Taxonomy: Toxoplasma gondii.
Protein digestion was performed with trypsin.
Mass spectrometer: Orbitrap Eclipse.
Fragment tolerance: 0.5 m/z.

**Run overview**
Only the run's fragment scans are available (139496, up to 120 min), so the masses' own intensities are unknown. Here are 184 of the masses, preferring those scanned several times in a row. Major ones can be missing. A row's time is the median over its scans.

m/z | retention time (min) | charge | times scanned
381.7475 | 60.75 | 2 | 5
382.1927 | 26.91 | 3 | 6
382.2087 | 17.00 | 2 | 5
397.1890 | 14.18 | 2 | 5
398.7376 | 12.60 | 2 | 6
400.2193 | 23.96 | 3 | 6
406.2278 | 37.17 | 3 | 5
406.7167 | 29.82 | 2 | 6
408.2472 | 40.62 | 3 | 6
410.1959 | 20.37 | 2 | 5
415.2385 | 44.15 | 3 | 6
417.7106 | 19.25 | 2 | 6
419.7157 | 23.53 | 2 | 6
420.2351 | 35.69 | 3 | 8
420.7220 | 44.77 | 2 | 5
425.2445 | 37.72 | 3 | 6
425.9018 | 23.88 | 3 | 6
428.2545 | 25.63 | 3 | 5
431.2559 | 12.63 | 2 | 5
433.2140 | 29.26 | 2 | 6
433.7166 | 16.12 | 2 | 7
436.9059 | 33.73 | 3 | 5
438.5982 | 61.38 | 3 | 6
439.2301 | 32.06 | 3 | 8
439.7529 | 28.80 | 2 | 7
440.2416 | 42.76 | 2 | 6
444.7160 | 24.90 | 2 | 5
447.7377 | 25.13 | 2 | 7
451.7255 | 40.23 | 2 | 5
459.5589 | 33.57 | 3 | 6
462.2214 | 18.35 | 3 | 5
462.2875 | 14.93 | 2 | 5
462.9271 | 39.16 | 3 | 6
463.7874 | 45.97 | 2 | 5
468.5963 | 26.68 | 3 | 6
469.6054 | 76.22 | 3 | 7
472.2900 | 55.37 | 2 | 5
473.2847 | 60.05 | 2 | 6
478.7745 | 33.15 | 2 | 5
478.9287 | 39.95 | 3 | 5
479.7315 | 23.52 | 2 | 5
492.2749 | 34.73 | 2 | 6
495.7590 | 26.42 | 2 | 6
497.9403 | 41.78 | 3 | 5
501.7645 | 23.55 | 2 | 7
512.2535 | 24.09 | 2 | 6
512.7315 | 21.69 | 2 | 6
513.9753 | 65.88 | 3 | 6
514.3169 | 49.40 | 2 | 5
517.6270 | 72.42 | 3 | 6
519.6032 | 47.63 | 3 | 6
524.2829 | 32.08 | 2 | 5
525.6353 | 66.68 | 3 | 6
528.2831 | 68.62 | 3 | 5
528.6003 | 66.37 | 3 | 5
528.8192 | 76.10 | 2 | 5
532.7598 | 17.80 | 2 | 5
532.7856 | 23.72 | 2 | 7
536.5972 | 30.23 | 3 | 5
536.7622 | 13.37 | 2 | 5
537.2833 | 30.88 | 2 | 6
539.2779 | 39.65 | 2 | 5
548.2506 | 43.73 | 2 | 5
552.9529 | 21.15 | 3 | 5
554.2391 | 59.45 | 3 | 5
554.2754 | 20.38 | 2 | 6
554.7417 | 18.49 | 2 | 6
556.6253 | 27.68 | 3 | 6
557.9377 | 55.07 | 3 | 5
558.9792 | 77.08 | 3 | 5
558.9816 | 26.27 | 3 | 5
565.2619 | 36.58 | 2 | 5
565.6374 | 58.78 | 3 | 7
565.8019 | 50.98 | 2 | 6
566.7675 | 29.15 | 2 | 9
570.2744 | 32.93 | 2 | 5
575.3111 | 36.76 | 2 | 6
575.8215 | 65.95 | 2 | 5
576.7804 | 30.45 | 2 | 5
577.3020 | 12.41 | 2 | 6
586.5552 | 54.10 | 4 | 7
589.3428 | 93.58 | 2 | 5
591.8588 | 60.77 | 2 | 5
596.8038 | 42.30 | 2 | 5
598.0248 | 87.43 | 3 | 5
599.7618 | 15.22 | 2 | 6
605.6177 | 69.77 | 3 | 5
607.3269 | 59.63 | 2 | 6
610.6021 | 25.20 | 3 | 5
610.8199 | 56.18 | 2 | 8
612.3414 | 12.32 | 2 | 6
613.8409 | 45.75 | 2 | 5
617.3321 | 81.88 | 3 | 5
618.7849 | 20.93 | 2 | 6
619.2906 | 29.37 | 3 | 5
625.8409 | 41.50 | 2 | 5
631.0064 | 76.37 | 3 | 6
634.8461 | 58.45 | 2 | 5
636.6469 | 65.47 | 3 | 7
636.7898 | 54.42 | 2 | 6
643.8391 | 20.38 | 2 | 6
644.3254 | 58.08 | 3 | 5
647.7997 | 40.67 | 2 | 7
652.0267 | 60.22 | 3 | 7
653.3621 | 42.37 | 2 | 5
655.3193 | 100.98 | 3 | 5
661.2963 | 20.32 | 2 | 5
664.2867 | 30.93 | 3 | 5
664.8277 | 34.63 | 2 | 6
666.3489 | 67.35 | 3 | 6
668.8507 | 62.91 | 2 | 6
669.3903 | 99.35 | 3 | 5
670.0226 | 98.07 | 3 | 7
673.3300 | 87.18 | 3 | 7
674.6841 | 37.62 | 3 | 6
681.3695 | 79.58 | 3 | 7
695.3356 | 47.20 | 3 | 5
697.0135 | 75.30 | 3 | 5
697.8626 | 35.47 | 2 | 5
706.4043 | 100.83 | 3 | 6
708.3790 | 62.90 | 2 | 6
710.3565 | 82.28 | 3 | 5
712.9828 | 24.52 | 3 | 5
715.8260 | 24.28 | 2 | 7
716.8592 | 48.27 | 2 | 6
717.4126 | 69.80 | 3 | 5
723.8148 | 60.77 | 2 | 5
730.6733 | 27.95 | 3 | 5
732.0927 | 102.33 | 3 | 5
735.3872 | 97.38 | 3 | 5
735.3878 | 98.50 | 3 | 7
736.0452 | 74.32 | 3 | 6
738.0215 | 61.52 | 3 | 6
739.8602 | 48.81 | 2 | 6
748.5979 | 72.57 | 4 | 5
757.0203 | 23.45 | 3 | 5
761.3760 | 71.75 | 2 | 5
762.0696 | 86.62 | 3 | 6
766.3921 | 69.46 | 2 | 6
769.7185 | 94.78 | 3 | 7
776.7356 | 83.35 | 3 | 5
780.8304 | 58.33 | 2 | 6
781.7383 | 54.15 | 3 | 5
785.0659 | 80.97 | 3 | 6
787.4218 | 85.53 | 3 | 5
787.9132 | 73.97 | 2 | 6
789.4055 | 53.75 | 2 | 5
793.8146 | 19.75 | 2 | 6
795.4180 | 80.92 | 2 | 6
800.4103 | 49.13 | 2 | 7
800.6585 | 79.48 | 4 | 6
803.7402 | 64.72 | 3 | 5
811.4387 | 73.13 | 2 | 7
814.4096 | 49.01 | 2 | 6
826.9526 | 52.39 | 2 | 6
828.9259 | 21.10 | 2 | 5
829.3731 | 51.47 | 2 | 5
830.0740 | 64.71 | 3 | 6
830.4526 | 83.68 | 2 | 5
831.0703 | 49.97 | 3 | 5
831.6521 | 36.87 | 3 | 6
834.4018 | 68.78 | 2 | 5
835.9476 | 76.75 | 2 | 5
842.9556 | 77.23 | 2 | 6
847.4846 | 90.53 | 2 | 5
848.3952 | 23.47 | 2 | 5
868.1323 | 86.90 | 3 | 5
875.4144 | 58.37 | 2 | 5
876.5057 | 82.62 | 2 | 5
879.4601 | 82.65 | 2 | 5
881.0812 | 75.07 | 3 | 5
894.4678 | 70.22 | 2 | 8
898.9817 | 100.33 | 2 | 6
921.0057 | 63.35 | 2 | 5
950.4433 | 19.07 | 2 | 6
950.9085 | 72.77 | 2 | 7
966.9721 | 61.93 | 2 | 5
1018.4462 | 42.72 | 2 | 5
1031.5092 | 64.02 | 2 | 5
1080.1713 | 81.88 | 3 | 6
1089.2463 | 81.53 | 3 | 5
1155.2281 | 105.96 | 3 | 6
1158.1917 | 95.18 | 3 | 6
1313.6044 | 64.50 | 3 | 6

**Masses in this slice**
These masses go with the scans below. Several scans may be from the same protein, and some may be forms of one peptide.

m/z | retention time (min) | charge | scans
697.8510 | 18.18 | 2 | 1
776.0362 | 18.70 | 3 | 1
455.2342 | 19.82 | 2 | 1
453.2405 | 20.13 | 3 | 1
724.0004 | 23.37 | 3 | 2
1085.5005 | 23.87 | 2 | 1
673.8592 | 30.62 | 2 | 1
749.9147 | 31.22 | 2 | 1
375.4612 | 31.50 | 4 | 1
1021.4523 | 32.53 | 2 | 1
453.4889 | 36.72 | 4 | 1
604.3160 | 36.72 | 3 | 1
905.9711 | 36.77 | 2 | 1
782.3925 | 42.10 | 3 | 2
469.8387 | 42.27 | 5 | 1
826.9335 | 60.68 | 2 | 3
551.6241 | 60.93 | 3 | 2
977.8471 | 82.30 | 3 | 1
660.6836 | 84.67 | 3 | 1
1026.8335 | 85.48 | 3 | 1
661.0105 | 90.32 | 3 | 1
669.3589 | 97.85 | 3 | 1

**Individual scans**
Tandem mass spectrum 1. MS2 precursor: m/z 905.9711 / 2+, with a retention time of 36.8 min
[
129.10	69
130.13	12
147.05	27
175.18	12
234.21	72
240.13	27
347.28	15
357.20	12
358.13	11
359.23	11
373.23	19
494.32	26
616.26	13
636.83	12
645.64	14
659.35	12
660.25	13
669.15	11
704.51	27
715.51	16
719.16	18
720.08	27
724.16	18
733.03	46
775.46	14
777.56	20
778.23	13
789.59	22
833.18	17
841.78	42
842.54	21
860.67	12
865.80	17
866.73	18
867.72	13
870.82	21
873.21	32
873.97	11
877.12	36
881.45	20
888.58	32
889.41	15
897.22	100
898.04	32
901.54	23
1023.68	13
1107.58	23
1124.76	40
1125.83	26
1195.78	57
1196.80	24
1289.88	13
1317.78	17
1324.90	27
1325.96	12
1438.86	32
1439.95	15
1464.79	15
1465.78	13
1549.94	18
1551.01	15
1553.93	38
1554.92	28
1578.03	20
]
Peptide call: EKDNEATYRPIFISK
Match probability: 99%
Source protein: Bifunctional dihydrofolate reductase-thymidylate synthase (Q07422)
Annotation: y1-18 = 129.10 | y1 = 147.05 | y2 = 234.21 | b2-18 = 240.13 | y3 = 347.28 | b3 = 373.23 | y4 = 494.32 | b5 = 616.26 | a6 = 659.35 | y6 = 704.51 | y12(2+) = 720.08 | b12(2+) = 733.03 | y13(2+) = 777.56 | b13(2+) = 789.59 | y14(2+) = 841.78 | y7 = 860.67 | parent-18(2+) = 897.22 | y8 = 1023.68 | b9 = 1107.58 | y9 = 1124.76 | y9 isotope = 1125.83 | y10 = 1195.78 | y10 isotope = 1196.80 | b11 = 1317.78 | y11 = 1324.90 | y11 isotope = 1325.96 | y12 = 1438.86 | y12 isotope = 1439.95 | b12 = 1464.79 | b12 isotope = 1465.78 | y13 = 1553.93 | y13 isotope = 1554.92

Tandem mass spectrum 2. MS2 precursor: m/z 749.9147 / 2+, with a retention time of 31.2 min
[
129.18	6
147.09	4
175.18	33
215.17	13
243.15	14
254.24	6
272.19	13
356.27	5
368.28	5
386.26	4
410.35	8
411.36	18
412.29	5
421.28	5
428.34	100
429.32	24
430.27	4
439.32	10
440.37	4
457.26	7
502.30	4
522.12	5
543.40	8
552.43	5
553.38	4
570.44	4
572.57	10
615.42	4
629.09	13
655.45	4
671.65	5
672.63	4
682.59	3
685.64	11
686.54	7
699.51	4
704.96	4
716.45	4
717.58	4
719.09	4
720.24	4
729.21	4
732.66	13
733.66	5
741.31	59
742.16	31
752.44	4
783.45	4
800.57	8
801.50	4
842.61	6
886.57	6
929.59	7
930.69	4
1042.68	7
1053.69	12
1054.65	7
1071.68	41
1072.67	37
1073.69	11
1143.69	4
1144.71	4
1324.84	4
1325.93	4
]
Peptide call: ELLTLEEKDPRR
Match probability: 99%
Source protein: Ribosomal protein RPS9 (TGRH88_062360, A0A7J6JUT1)
Annotation: y1 = 175.18 | a2 = 215.17 | b2 = 243.15 | b3 = 356.27 | y3-18 = 410.35 | y3-17 = 411.36 | y3-17 isotope = 412.29 | y3 = 428.34 | b4-18 = 439.32 | b4-18 isotope = 440.37 | b4 = 457.26 | y4 = 543.40 | b5-18 = 552.43 | b5 = 570.44 | y9(2+) = 572.57 | y10(2+) = 629.09 | y11(2+) = 685.64 | b6 = 699.51 | parent-18(2+) = 741.31 | y6-17 = 783.45 | y6 = 800.57 | y6 isotope = 801.50 | y7 = 929.59 | y7 isotope = 930.69 | y8 = 1042.68 | b9-18 = 1053.69 | b9 = 1071.68 | y9 = 1143.69 | y9 isotope = 1144.71 | b11 = 1324.84

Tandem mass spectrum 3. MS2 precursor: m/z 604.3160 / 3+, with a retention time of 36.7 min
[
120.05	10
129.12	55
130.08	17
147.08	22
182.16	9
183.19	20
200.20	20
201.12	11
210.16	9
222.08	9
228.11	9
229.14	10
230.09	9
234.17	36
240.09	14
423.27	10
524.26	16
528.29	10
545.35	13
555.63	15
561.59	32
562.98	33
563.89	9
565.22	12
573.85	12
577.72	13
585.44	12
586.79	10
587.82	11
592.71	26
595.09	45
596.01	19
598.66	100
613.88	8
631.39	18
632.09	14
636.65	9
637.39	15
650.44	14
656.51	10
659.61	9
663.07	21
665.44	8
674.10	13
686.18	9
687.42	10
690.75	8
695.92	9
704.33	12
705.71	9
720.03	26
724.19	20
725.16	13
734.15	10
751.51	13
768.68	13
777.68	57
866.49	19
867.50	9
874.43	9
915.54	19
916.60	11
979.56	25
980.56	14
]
Same neutral mass as scan 1, in a different charge state and at about the same time. The peaks in common include scan 1's y1, y2, y6, y12(2+) and y13(2+).
Peptide call: EKDNEATYRPIFISK
Match probability: 98%
Source protein: Bifunctional dihydrofolate reductase-thymidylate synthase (Q07422)
Annotation: imm(F) = 120.05 | y1-18 = 129.12 | y1 = 147.08 | y2 = 234.17 | b2-18 = 240.09 | y14(3+) = 561.59 | y9(2+) = 562.98 | b11(2+) = 659.61 | y11(2+) = 663.07 | b6 or y6-17 = 687.42 | y6 = 704.33 | y12(2+) = 720.03 | y13(2+) = 777.68

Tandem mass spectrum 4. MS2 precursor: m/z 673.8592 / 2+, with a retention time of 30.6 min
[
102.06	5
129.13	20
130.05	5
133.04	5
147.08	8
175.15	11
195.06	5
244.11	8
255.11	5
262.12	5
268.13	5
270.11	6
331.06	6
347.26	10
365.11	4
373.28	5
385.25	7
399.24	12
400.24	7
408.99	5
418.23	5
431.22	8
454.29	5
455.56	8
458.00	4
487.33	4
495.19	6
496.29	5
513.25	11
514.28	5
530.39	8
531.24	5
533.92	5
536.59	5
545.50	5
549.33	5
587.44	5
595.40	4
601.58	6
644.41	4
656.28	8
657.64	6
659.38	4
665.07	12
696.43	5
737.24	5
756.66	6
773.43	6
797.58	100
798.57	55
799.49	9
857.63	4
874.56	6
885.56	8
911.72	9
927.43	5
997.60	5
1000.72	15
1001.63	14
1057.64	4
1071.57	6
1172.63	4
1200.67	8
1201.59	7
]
Peptide call: SSSSSLPVAVQQR at M+1
Match probability: 99%
Source protein: Golgi SNARE, putative (TGME49_223620, A0A125YTL1)
Annotation: a2 = 147.08 | b2 or y1 = 175.15 | b3-18 = 244.11 | b3 = 262.12 | y7(2+) = 399.24 | b5-18 = 418.23 | y3 = 431.22 | y4-17 = 513.25 | y4 = 530.39 | b6 = 549.33 | y7 = 797.58 | y7 isotope = 798.57 | y9 = 997.60

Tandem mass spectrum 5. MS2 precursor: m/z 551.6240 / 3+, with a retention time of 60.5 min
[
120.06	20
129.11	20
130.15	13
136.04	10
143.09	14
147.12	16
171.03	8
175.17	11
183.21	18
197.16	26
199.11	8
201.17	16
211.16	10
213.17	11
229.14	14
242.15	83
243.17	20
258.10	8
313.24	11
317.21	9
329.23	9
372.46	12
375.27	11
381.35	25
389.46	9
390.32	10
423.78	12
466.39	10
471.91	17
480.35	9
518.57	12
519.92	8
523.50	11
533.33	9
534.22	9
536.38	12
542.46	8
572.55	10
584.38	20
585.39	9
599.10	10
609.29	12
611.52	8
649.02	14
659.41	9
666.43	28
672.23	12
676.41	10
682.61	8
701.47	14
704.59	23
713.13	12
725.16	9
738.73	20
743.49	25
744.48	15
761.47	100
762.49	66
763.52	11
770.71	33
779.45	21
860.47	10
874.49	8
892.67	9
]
Peptide call: LDQEM(ox)KLLGEYGLK
Match probability: 99%
Source protein: Ribosomal protein RPS9 (TGRH88_062360, A0A7J6JUT1)
Annotation: y1-18 = 129.11 | imm(Y) = 136.04 | y1 = 147.12 | a2 = 201.17 | b2-18 = 211.16 | b2 = 229.14 | y2-18 = 242.15 | y3 = 317.21 | a3 = 329.23 | b6(2+) or y7-18(2+) = 381.35 | y7(2+) = 390.32 | y4 = 480.35 | y10(2+) = 584.38 | y5 = 609.29 | y11(2+) = 649.02 | y6 = 666.43 | y12(2+) = 713.13 | b6 = 761.47 | y13(2+) = 770.71 | y7 = 779.45 | b7 = 874.49

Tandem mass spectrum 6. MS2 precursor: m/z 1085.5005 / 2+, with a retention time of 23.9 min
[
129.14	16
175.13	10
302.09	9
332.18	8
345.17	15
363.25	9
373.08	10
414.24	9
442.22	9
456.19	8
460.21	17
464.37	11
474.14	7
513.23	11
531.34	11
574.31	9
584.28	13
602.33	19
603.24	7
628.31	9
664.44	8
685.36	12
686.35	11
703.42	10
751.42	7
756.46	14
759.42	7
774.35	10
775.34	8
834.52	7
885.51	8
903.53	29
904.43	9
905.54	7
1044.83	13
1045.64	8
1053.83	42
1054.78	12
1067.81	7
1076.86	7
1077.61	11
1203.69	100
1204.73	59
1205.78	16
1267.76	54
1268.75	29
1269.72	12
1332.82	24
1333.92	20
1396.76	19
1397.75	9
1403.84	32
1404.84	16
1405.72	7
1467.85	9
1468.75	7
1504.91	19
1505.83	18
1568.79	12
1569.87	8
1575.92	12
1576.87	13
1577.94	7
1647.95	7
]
Peptide call: KTDDAATAEPSNAM(ox)SSLTSTR
Match probability: 99%
Source protein: Bifunctional dihydrofolate reductase-thymidylate synthase (Q07422)
Annotation: y1 = 175.13 | b3 = 345.17 | y3 = 363.25 | b4-18 = 442.22 | b4 = 460.21 | y4 = 464.37 | b5-18 = 513.23 | b5 = 531.34 | a6 = 574.31 | b6-18 = 584.28 | b6 = 602.33 | b6 isotope = 603.24 | y6 = 664.44 | b7-18 = 685.36 | b7 = 703.42 | y7 = 751.42 | b8-18 = 756.46 | b8 = 774.35 | b9-18 = 885.51 | b9 = 903.53 | b9 isotope = 904.43 | parent-18(2+) = 1076.86 | y12 = 1267.76 | y12 isotope = 1268.75 | y13 = 1396.76 | y13 isotope = 1397.75 | y14 = 1467.85 | y14 isotope = 1468.75 | y15 = 1568.79 | y15 isotope = 1569.87

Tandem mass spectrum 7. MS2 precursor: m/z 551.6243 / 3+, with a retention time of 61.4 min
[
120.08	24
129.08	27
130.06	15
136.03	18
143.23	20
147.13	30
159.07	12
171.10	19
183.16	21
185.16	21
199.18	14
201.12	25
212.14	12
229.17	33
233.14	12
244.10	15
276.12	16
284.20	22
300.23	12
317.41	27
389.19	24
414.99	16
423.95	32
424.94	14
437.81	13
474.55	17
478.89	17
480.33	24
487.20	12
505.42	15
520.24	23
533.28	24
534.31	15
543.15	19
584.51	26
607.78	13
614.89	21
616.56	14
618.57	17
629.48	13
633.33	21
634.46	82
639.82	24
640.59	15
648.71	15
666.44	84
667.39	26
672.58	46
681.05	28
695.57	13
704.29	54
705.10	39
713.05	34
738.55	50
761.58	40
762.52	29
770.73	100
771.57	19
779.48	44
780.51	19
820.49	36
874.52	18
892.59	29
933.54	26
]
Same precursor as scan 5. Recurring here: scan 5's b7, y1, y4, y6, y7, y10(2+), y12(2+) and y13(2+).
Peptide call: LDQEM(ox)KLLGEYGLK
Match probability: 99%
Source protein: Ribosomal protein RPS9 (TGRH88_062360, A0A7J6JUT1)
Annotation: imm(Y) = 136.03 | y1 = 147.13 | a2 = 201.12 | b2 = 229.17 | y3-17 = 300.23 | y3 or b5(2+) = 317.41 | b7(2+) or y8-18(2+) = 437.81 | y4 = 480.33 | y10(2+) = 584.51 | b5 = 633.33 | y6 = 666.44 | y6 isotope = 667.39 | y12(2+) = 713.05 | y13(2+) = 770.73 | y7 = 779.48 | y7 isotope = 780.51 | b7 = 874.52 | y8 = 892.59

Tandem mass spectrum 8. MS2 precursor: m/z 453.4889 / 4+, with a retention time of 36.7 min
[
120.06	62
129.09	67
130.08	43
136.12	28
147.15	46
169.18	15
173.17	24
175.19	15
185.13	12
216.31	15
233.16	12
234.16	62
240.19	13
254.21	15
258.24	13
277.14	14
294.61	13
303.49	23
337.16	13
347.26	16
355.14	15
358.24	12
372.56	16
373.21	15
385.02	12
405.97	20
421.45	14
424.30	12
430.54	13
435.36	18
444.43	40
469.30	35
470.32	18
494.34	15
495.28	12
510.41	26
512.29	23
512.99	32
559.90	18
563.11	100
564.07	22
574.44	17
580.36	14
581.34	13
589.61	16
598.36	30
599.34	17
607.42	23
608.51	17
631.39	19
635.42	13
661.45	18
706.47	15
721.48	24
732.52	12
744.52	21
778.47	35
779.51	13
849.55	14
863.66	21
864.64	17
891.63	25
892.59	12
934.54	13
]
Same neutral mass as scan 3, at another charge and at about the same time. Recurring here: that scan's y1, y2 and y9(2+).
Peptide call: EKDNEATYRPIFISK
Match probability: 95%
Source protein: Bifunctional dihydrofolate reductase-thymidylate synthase (Q07422)
Annotation: imm(F) = 120.06 | y1-18 = 129.09 | imm(Y) = 136.12 | y1 = 147.15 | y2 = 234.16 | b2-18 = 240.19 | b2 = 258.24 | y3 = 347.26 | b3-18 = 355.14 | b3 = 373.21 | b4-18 = 469.30 | y4 = 494.34 | y8(2+) = 512.29 | y9(2+) = 563.11 | y10(2+) or b5-18 = 598.36 | y5 = 607.42

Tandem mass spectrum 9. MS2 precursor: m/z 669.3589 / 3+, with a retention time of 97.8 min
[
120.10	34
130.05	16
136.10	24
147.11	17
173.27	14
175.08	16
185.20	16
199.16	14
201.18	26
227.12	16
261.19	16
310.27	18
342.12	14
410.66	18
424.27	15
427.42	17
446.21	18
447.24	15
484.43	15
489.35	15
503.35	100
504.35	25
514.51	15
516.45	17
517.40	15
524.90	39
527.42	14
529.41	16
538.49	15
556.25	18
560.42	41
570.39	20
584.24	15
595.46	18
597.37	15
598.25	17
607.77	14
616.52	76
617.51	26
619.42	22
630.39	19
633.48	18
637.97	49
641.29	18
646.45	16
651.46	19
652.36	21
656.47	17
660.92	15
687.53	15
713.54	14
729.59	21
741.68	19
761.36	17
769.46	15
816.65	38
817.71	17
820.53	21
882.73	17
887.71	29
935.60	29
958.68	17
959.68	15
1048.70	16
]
Peptide call: ILDM(ox)NTSSGLAASLLGAISR
Match probability: 99%
Source protein: Golgi SNARE, putative (TGME49_223620, A0A125YTL1)
Annotation: y1 = 175.08 | b2 = 227.12 | y4 = 446.21 | b4 = 489.35 | y5 = 503.35 | y5 isotope = 504.35 | b10(2+) = 524.90 | b11(2+) = 560.42 | y6 = 616.52 | y6 isotope = 617.51 | y14(2+) = 652.36 | y7 = 729.59 | y8 = 816.65 | y8 isotope = 817.71 | y9 = 887.71 | b9 = 935.60 | y10 = 958.68 | b10 = 1048.70

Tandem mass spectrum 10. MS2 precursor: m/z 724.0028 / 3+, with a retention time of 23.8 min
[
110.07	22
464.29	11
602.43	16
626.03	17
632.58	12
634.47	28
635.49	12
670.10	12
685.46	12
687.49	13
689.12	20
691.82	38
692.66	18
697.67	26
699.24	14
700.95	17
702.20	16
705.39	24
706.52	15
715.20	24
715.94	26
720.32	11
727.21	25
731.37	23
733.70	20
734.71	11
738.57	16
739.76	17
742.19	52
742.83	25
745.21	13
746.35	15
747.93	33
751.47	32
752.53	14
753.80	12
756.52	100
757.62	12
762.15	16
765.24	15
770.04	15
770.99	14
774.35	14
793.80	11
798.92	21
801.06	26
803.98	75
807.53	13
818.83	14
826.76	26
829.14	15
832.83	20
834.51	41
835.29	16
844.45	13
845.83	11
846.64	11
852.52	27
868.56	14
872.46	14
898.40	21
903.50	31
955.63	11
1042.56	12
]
Same neutral mass as scan 6, in a different charge state and at about the same time. The peaks in common include that scan's b6, b8, b9, y4 and y7.
Peptide call: KTDDAATAEPSNAM(ox)SSLTSTR
Match probability: 90%
Source protein: Bifunctional dihydrofolate reductase-thymidylate synthase (Q07422)
Annotation: y4 = 464.29 | b6 = 602.43 | y12(2+) = 634.47 | b7-18 = 685.46 | y13(2+) = 699.24 | y7 = 751.47 | y7 isotope = 752.53 | b15(2+) = 753.80 | b8-18 = 756.52 | b8-18 isotope = 757.62 | b8 = 774.35 | y8 = 898.40 | b9 = 903.50

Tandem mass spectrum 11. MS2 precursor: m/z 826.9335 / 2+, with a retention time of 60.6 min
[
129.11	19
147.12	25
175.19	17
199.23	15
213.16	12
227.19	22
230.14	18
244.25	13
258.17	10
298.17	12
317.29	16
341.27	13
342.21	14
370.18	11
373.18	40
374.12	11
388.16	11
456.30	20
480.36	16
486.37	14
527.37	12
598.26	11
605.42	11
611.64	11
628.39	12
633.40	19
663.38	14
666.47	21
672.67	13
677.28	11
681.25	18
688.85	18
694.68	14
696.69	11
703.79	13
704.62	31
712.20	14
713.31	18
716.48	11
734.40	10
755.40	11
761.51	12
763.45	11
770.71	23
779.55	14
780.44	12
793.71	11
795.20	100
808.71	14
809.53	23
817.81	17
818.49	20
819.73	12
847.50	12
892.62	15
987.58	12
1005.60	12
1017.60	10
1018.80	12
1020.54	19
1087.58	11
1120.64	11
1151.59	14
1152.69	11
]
The same neutral mass as scan 7, at another charge. Recurring here: that scan's b5, y1, y4, y6, y7, y8 and y13(2+).
Peptide call: LDQEM(ox)KLLGEYGLK
Match probability: 99%
Source protein: Ribosomal protein RPS9 (TGRH88_062360, A0A7J6JUT1)
Annotation: y1-18 = 129.11 | y1 = 147.12 | y3 = 317.29 | y4 = 480.36 | b4 = 486.37 | a5 = 605.42 | b5 = 633.40 | y6 = 666.47 | b6 = 761.51 | y13(2+) = 770.71 | y7 = 779.55 | y8 = 892.62 | b8 = 987.58 | y9 = 1020.54

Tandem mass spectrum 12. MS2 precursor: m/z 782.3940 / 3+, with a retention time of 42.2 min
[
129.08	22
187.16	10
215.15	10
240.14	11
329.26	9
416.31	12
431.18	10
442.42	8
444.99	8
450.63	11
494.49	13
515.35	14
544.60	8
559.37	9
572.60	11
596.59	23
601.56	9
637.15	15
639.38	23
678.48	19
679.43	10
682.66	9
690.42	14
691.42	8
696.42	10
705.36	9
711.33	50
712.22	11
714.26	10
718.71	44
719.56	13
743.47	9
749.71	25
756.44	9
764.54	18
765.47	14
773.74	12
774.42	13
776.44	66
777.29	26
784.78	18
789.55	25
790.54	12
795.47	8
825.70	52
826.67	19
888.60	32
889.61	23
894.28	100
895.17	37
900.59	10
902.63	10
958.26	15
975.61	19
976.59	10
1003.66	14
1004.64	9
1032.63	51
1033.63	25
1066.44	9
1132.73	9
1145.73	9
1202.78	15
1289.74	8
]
Peptide call: VDSEKHVDYAITSPFGGGRPGR
Match probability: 99%
Source protein: Ribosomal protein RPS9 (TGRH88_062360, A0A7J6JUT1)
Annotation: a2 = 187.16 | b2 = 215.15 | y3 = 329.26 | b4 = 431.18 | y10(2+) = 494.49 | b5 = 559.37 | y12(2+) = 601.56 | y13(2+) = 637.15 | y7-17 or y18(3+) = 639.38 | b6 = 696.42 | y20(3+) = 711.33 | y14(2+) = 718.71 | y21(3+) = 749.71 | b7 = 795.47 | y16(2+) = 825.70 | y17(2+) = 894.28 | y9 = 900.59 | b17(2+) = 902.63 | y18(2+) = 958.26 | y20(2+) = 1066.44

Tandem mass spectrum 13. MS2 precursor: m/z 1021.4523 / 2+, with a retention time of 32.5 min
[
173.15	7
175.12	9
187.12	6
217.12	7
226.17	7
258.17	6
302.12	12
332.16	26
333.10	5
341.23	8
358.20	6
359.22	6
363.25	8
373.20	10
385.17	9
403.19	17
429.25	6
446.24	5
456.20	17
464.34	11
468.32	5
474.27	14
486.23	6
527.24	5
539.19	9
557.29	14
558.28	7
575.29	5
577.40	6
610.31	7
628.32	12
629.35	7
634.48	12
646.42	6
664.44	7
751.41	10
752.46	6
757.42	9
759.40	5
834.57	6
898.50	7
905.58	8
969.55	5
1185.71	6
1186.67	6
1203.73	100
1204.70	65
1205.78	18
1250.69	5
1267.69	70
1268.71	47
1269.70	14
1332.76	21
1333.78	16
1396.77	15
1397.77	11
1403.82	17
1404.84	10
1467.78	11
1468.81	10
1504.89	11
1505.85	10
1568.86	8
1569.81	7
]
Compared with scan 6, the neutral mass is about 128.10 Da lighter. Shared peaks include that scan's y3, y4, y6, y7, y12, y13, y14 and y15. Shifted by that mass: scan 6's b3 to 217.12 (b2 here), b4 to 332.16 (b3 here), b5 to 403.19 (b4 here), b6 to 474.27 (b5 here), b7 to 575.29 (b6 here).
Peptide call: TDDAATAEPSNAM(ox)SSLTSTR
Match probability: 99%
Source protein: Bifunctional dihydrofolate reductase-thymidylate synthase (Q07422)
Annotation: y1 = 175.12 | b2 = 217.12 | y2-18 = 258.17 | b3 = 332.16 | y3 = 363.25 | b4-18 = 385.17 | b4 = 403.19 | b5-18 = 456.20 | y4 = 464.34 | b5 = 474.27 | b6-18 = 557.29 | b6 = 575.29 | y5 = 577.40 | b7-18 = 628.32 | y12(2+) = 634.48 | y6 = 664.44 | y7 = 751.41 | y7 isotope = 752.46 | b8-18 = 757.42 | y8 = 898.50 | y9 = 969.55 | y12-17 = 1250.69 | y12 = 1267.69 | y12 isotope = 1268.71 | y13 = 1396.77 | y13 isotope = 1397.77 | y14 = 1467.78 | y14 isotope = 1468.81 | y15 = 1568.86 | y15 isotope = 1569.81

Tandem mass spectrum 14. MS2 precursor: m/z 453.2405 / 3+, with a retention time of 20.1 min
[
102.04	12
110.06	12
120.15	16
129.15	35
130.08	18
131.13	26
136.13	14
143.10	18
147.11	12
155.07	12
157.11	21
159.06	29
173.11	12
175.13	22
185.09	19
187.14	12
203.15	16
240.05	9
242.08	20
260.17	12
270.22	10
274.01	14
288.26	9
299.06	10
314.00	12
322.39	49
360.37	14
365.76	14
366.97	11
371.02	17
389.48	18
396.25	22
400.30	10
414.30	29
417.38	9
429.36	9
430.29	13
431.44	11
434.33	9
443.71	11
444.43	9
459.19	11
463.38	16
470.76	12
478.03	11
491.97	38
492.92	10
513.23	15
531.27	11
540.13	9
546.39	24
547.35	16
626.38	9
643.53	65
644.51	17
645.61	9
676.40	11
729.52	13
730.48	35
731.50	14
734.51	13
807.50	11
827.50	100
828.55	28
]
Peptide call: TGDSGLPSPSVGKR
Match probability: 99%
Source protein: Bifunctional dihydrofolate reductase-thymidylate synthase (Q07422)
Annotation: a2 = 131.13 | y1-18 = 157.11 | b2 = 159.06 | y1 = 175.13 | y6(2+) = 322.39 | y3 = 360.37 | y7(2+) = 365.76 | y8(2+) = 414.30 | y9(2+) = 470.76 | b6-18 = 513.23 | b6 = 531.27 | y5 = 546.39 | y6-17 = 626.38 | y6 = 643.53 | y6 isotope = 644.51 | y7 = 730.48 | y7 isotope = 731.50 | y8 = 827.50 | y8 isotope = 828.55

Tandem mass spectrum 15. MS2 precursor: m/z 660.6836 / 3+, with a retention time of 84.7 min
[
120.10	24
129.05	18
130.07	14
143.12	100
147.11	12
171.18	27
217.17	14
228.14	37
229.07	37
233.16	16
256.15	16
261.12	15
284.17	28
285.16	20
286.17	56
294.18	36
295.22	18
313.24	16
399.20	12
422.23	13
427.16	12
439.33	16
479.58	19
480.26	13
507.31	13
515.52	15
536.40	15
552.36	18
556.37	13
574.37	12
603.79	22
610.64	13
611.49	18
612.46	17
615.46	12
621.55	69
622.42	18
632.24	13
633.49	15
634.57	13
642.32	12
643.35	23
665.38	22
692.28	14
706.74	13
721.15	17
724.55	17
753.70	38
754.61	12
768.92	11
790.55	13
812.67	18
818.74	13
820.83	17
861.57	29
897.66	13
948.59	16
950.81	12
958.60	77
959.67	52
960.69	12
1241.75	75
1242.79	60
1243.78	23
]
Peptide call: GIGINNGLPWPHLTTDFK
Match probability: 99%
Source protein: Bifunctional dihydrofolate reductase-thymidylate synthase (Q07422)
Annotation: imm(F) = 120.10 | a2 = 143.12 | y1 = 147.11 | b2 = 171.18 | b3 = 228.14 | y2 = 294.18 | b6-17 = 552.36 | y5 = 611.49 | y10(2+) = 621.55 | y12(2+) = 706.74 | y6 = 724.55 | y14(2+) = 820.83 | y7 = 861.57 | y8 = 958.60 | y8 isotope = 959.67 | y10 = 1241.75 | y10 isotope = 1242.79

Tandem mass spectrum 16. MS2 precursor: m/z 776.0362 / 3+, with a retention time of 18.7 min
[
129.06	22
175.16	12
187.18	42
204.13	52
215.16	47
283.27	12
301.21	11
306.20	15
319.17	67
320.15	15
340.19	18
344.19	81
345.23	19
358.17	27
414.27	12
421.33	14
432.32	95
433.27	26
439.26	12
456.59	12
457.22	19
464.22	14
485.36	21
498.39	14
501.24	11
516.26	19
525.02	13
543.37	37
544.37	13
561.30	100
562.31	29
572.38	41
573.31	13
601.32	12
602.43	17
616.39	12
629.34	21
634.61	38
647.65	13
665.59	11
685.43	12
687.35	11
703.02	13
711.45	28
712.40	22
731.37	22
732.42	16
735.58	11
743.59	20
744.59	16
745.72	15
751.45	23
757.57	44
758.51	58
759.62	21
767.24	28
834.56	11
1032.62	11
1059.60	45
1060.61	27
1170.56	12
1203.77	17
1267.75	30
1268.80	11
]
Against scan 10, the neutral mass is about 156.10 Da heavier. Recurring here: scan 10's y4, y7 and y12(2+). Moved by the same mass: that scan's b6 to 758.51 (b7 here), b9 to 1059.60 (b10 here).
Peptide call: RKTDDAATAEPSNAM(ox)SSLTSTR
Match probability: 90%
Source protein: Bifunctional dihydrofolate reductase-thymidylate synthase (Q07422)
Annotation: a1 = 129.06 | y1 = 175.16 | b6(2+) = 344.19 | y4 = 464.22 | y9(2+) = 485.36 | b4 = 501.24 | b5 = 616.39 | y12(2+) = 634.61 | b6 = 687.35 | y7 = 751.45 | b7 = 758.51 | b7 isotope = 759.62 | b10 = 1059.60 | b10 isotope = 1060.61 | y11 = 1170.56 | y12 = 1267.75 | y12 isotope = 1268.80

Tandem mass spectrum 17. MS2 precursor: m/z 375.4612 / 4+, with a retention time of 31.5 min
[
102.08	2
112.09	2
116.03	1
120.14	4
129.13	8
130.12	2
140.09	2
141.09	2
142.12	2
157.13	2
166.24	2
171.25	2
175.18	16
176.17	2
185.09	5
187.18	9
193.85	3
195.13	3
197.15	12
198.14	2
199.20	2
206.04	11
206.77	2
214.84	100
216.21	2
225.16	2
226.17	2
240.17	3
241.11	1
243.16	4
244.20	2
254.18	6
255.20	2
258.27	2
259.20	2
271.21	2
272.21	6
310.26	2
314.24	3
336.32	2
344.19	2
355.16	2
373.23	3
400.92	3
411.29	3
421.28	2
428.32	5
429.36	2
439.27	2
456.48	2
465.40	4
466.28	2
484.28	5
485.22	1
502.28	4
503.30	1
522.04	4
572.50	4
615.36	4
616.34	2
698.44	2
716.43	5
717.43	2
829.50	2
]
The same neutral mass as scan 2, at another charge and at about the same time. The peaks in common include that scan's b2, y1, y3 and y9(2+).
Peptide call: ELLTLEEKDPRR
Match probability: 99%
Source protein: Ribosomal protein RPS9 (TGRH88_062360, A0A7J6JUT1)
Annotation: y1 = 175.18 | y3(2+) = 214.84 | b2-18 = 225.16 | b2 = 243.16 | y2-17 = 314.24 | y6(2+) = 400.92 | y3-17 = 411.29 | y3 = 428.32 | y3 isotope = 429.36 | b4-18 = 439.27 | y7(2+) = 465.40 | y8(2+) = 522.04 | y9(2+) = 572.50

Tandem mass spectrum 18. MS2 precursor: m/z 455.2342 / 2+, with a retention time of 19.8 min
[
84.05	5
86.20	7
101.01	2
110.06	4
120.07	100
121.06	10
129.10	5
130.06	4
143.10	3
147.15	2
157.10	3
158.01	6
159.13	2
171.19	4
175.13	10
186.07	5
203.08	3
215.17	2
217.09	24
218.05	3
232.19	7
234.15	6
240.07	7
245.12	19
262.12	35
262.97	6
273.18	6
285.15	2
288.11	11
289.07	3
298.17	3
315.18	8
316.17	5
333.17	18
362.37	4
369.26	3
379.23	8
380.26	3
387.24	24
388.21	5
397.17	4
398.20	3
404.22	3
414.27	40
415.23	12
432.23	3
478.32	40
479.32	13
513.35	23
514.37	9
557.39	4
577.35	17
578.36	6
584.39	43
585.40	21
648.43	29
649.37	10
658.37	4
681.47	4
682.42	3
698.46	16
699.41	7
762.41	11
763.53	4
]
Peptide call: FNAVVM(ox)GR
Match probability: 99%
Source protein: Bifunctional dihydrofolate reductase-thymidylate synthase (Q07422)
Annotation: y1-18 = 157.10 | y1 = 175.13 | y2-17 = 215.17 | y2 = 232.19 | a2 = 234.15 | b2-17 = 245.12 | b2 = 262.12 | b3-18 = 315.18 | b3 = 333.17 | y3 = 379.23 | a4 = 404.22 | b4-18 = 414.27 | b4 = 432.23 | y4 = 478.32 | y4 isotope = 479.32 | b5-18 = 513.35 | b5-18 isotope = 514.37 | y5 = 577.35 | y5 isotope = 578.36 | y6 = 648.43 | y6 isotope = 649.37 | y7 = 762.41 | y7 isotope = 763.53

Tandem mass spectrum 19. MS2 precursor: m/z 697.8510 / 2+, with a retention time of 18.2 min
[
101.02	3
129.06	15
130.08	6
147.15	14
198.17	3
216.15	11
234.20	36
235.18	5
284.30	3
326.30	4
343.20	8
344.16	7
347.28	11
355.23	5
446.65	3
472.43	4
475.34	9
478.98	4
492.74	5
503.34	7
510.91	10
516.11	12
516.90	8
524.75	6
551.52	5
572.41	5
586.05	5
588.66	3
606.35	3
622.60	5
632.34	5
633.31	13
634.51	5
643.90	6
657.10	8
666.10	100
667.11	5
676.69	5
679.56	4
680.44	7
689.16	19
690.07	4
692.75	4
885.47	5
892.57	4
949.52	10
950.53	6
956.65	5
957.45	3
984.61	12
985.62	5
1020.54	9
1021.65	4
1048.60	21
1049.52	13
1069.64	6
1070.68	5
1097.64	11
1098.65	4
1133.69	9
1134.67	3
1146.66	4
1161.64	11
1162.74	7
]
Peptide call: TM(ox)DDRTGVGVISK
Match probability: 99%
Source protein: Bifunctional dihydrofolate reductase-thymidylate synthase (Q07422)
Annotation: y1 = 147.15 | y2-18 = 216.15 | y2 = 234.20 | y3 = 347.28 | b9(2+) = 475.34 | y5 = 503.34 | parent-18(2+) = 689.16 | b8 = 892.57 | b9 = 949.52 | b9 isotope = 950.53 | a10 = 1020.54 | b10 = 1048.60 | b10 isotope = 1049.52 | a11 = 1133.69 | y11 = 1146.66 | b11 = 1161.64 | b11 isotope = 1162.74

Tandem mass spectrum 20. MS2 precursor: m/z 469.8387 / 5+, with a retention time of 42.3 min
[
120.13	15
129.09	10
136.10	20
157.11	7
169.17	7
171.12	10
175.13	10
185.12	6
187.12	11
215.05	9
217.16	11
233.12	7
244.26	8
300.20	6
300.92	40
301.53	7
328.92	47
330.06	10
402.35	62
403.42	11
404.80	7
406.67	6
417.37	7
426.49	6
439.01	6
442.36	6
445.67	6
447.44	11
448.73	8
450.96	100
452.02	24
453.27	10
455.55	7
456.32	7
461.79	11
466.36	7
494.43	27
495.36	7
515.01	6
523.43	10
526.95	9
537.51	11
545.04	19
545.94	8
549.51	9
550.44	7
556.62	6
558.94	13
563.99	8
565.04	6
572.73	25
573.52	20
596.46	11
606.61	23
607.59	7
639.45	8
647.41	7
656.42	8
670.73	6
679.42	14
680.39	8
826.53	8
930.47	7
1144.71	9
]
Peptide call: VDSEKHVDYAITSPFGGGRPGR
Match probability: 99%
Source protein: Ribosomal protein RPS9 (TGRH88_062360, A0A7J6JUT1)
Annotation: imm(Y) = 136.10 | y1 = 175.13 | b2 or y2-17 = 215.05 | y6(2+) = 300.20 | y3 = 328.92 | y8(2+) = 402.35 | y9(2+) = 450.96 | b8(2+) = 455.55 | b9(2+) = 537.51 | b5 = 558.94 | b10(2+) = 572.73 | b12-18(2+) = 670.73

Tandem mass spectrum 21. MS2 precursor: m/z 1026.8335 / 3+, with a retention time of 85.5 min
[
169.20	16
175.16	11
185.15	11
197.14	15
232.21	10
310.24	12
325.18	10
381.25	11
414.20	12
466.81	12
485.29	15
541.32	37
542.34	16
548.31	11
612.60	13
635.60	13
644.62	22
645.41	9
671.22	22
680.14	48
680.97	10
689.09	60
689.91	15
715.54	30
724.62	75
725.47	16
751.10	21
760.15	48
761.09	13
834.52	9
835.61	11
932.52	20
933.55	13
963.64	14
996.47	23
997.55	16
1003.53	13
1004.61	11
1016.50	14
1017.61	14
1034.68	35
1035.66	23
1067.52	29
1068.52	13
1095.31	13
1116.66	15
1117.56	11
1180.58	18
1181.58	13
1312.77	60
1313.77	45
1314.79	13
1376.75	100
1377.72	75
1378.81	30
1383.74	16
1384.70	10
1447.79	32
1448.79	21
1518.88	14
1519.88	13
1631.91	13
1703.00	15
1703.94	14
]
Peptide call: ETTPVHGLQAPSSAAAIAPVLAWM(ox)DEEDR
Match probability: 90%
Source protein: Bifunctional dihydrofolate reductase-thymidylate synthase (Q07422)
Annotation: y1 = 175.16 | y4 = 548.31 | b14-18(2+) = 680.14 | b14(2+) = 689.09 | b15-18(2+) = 715.54 | b15(2+) = 724.62 | b16-18(2+) = 751.10 | b16(2+) = 760.15 | b8 = 835.61 | b9 = 963.64 | y7 = 996.47 | y7 isotope = 997.55 | b10-17 = 1017.61 | b10 = 1034.68 | b10 isotope = 1035.66 | y8 = 1067.52 | y8 isotope = 1068.52 | y9 = 1180.58 | y9 isotope = 1181.58 | y11 = 1376.75 | y11 isotope = 1377.72 | y12 = 1447.79 | y12 isotope = 1448.79 | b16 = 1518.88 | b16 isotope = 1519.88 | y14 or b17 = 1631.91 | b18 or y15 = 1703.00

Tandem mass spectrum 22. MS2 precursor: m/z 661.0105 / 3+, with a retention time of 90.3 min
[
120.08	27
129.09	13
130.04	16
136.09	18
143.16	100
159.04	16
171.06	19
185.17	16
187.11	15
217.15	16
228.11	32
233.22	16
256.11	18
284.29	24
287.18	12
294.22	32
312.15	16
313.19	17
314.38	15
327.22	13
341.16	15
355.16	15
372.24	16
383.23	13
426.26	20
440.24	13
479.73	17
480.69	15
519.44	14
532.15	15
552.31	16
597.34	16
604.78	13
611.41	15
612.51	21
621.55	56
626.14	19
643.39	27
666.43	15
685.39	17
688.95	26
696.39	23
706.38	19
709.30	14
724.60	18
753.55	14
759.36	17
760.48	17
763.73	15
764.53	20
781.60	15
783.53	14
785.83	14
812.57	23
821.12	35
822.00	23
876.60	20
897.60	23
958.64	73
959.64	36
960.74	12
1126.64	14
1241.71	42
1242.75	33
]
Compared with scan 15, this peptide measures about 0.98 Da heavier. The peaks in common include that scan's b3, y2, y5, y6, y8, y10, y10(2+) and y14(2+).
Peptide call: GIGINN(deam)GLPWPHLTTDFK
Match probability: 85%
Also possible: GIGIN(deam)NGLPWPHLTTDFK (prob. 10%)
The fragments leave the site open.
Source protein: Bifunctional dihydrofolate reductase-thymidylate synthase (Q07422)
Annotation for the first candidate: imm(F) = 120.08 | y1-18 = 129.09 | a2 = 143.16 | imm(W) = 159.04 | b2 = 171.06 | b3 = 228.11 | y2 = 294.22 | b4 = 341.16 | y5 = 611.41 | y10(2+) = 621.55 | y12(2+) or y6-18 = 706.38 | y6 = 724.60 | y14(2+) = 821.12 | y8 = 958.64 | y8 isotope = 959.64 | y10 = 1241.71 | y10 isotope = 1242.75

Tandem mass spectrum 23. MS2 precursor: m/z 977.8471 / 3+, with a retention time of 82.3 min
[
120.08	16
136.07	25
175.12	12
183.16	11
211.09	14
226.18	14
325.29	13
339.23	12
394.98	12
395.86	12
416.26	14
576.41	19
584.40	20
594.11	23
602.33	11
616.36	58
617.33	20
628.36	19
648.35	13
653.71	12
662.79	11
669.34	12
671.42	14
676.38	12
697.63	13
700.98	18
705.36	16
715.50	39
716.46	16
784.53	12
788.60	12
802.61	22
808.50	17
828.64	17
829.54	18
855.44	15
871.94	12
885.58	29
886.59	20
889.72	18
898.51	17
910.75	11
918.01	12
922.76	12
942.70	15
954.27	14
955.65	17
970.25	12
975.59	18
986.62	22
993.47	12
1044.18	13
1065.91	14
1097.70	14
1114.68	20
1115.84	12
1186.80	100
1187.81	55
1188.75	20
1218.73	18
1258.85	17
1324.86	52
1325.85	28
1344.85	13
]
Peptide call: KQIDSVLASLESSSAASAPLSSSVPSAVSR
Match probability: 90%
Source protein: Golgi SNARE, putative (TGME49_223620, A0A125YTL1)
Annotation: y1 = 175.12 | y12(2+) = 594.11 | y6 = 616.36 | y6 isotope = 617.33 | b6 = 671.42 | y7 = 715.50 | y7 isotope = 716.46 | b7 or y8-18 = 784.53 | y8 = 802.61 | y9 = 889.72 | b9 = 942.70 | b22(2+) or y23-18(2+) = 1065.91 | y12 = 1186.80 | y12 isotope = 1187.81 | y14 = 1344.85

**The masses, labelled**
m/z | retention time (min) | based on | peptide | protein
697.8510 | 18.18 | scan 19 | TM(ox)DDRTGVGVISK | Bifunctional dihydrofolate reductase-thymidylate synthase (Q07422)
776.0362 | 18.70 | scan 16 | RKTDDAATAEPSNAM(ox)SSLTSTR | Bifunctional dihydrofolate reductase-thymidylate synthase (Q07422)
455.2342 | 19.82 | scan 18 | FNAVVM(ox)GR | Bifunctional dihydrofolate reductase-thymidylate synthase (Q07422)
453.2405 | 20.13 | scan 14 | TGDSGLPSPSVGKR | Bifunctional dihydrofolate reductase-thymidylate synthase (Q07422)
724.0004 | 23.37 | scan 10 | KTDDAATAEPSNAM(ox)SSLTSTR | Bifunctional dihydrofolate reductase-thymidylate synthase (Q07422)
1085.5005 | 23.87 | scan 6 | KTDDAATAEPSNAM(ox)SSLTSTR | Bifunctional dihydrofolate reductase-thymidylate synthase (Q07422)
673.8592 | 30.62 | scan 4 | SSSSSLPVAVQQR at M+1 | Golgi SNARE, putative (A0A125YTL1)
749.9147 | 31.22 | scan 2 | ELLTLEEKDPRR | Ribosomal protein RPS9 (A0A7J6JUT1)
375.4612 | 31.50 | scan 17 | ELLTLEEKDPRR | Ribosomal protein RPS9 (A0A7J6JUT1)
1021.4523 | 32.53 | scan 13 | TDDAATAEPSNAM(ox)SSLTSTR | Bifunctional dihydrofolate reductase-thymidylate synthase (Q07422)
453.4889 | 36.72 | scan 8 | EKDNEATYRPIFISK | Bifunctional dihydrofolate reductase-thymidylate synthase (Q07422)
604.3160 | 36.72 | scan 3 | EKDNEATYRPIFISK | Bifunctional dihydrofolate reductase-thymidylate synthase (Q07422)
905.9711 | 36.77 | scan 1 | EKDNEATYRPIFISK | Bifunctional dihydrofolate reductase-thymidylate synthase (Q07422)
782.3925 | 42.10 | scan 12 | VDSEKHVDYAITSPFGGGRPGR | Ribosomal protein RPS9 (A0A7J6JUT1)
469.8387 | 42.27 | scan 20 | VDSEKHVDYAITSPFGGGRPGR | Ribosomal protein RPS9 (A0A7J6JUT1)
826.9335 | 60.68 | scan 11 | LDQEM(ox)KLLGEYGLK | Ribosomal protein RPS9 (A0A7J6JUT1)
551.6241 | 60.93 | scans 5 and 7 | LDQEM(ox)KLLGEYGLK | Ribosomal protein RPS9 (A0A7J6JUT1)
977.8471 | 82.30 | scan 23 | KQIDSVLASLESSSAASAPLSSSVPSAVSR | Golgi SNARE, putative (A0A125YTL1)
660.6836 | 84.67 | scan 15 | GIGINNGLPWPHLTTDFK | Bifunctional dihydrofolate reductase-thymidylate synthase (Q07422)
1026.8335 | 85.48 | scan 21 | ETTPVHGLQAPSSAAAIAPVLAWM(ox)DEEDR | Bifunctional dihydrofolate reductase-thymidylate synthase (Q07422)
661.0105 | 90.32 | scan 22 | GIGINN(deam)GLPWPHLTTDFK (site uncertain) | Bifunctional dihydrofolate reductase-thymidylate synthase (Q07422)
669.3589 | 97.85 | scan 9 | ILDM(ox)NTSSGLAASLLGAISR | Golgi SNARE, putative (A0A125YTL1)

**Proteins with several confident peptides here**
- Scans 1, 3, 6, 8, 10, 13, 14, 15, 16, 18, 19, 21 and 22: 9 peptides of Bifunctional dihydrofolate reductase-thymidylate synthase (Q07422). These scans cover residues 16-33, 60-81, 220-234, 252-302 and 340-352 of its 610 residues.
- Scans 2, 5, 7, 11, 12, 17 and 20: 3 peptides of Ribosomal protein RPS9 (TGRH88_062360, A0A7J6JUT1). These scans cover residues 24-37, 58-69 and 150-171 of its 188 residues.
- Scans 4, 9 and 23: 3 peptides of Golgi SNARE, putative (TGME49_223620, A0A125YTL1). These scans cover residues 22-64 and 198-217 of its 264 residues.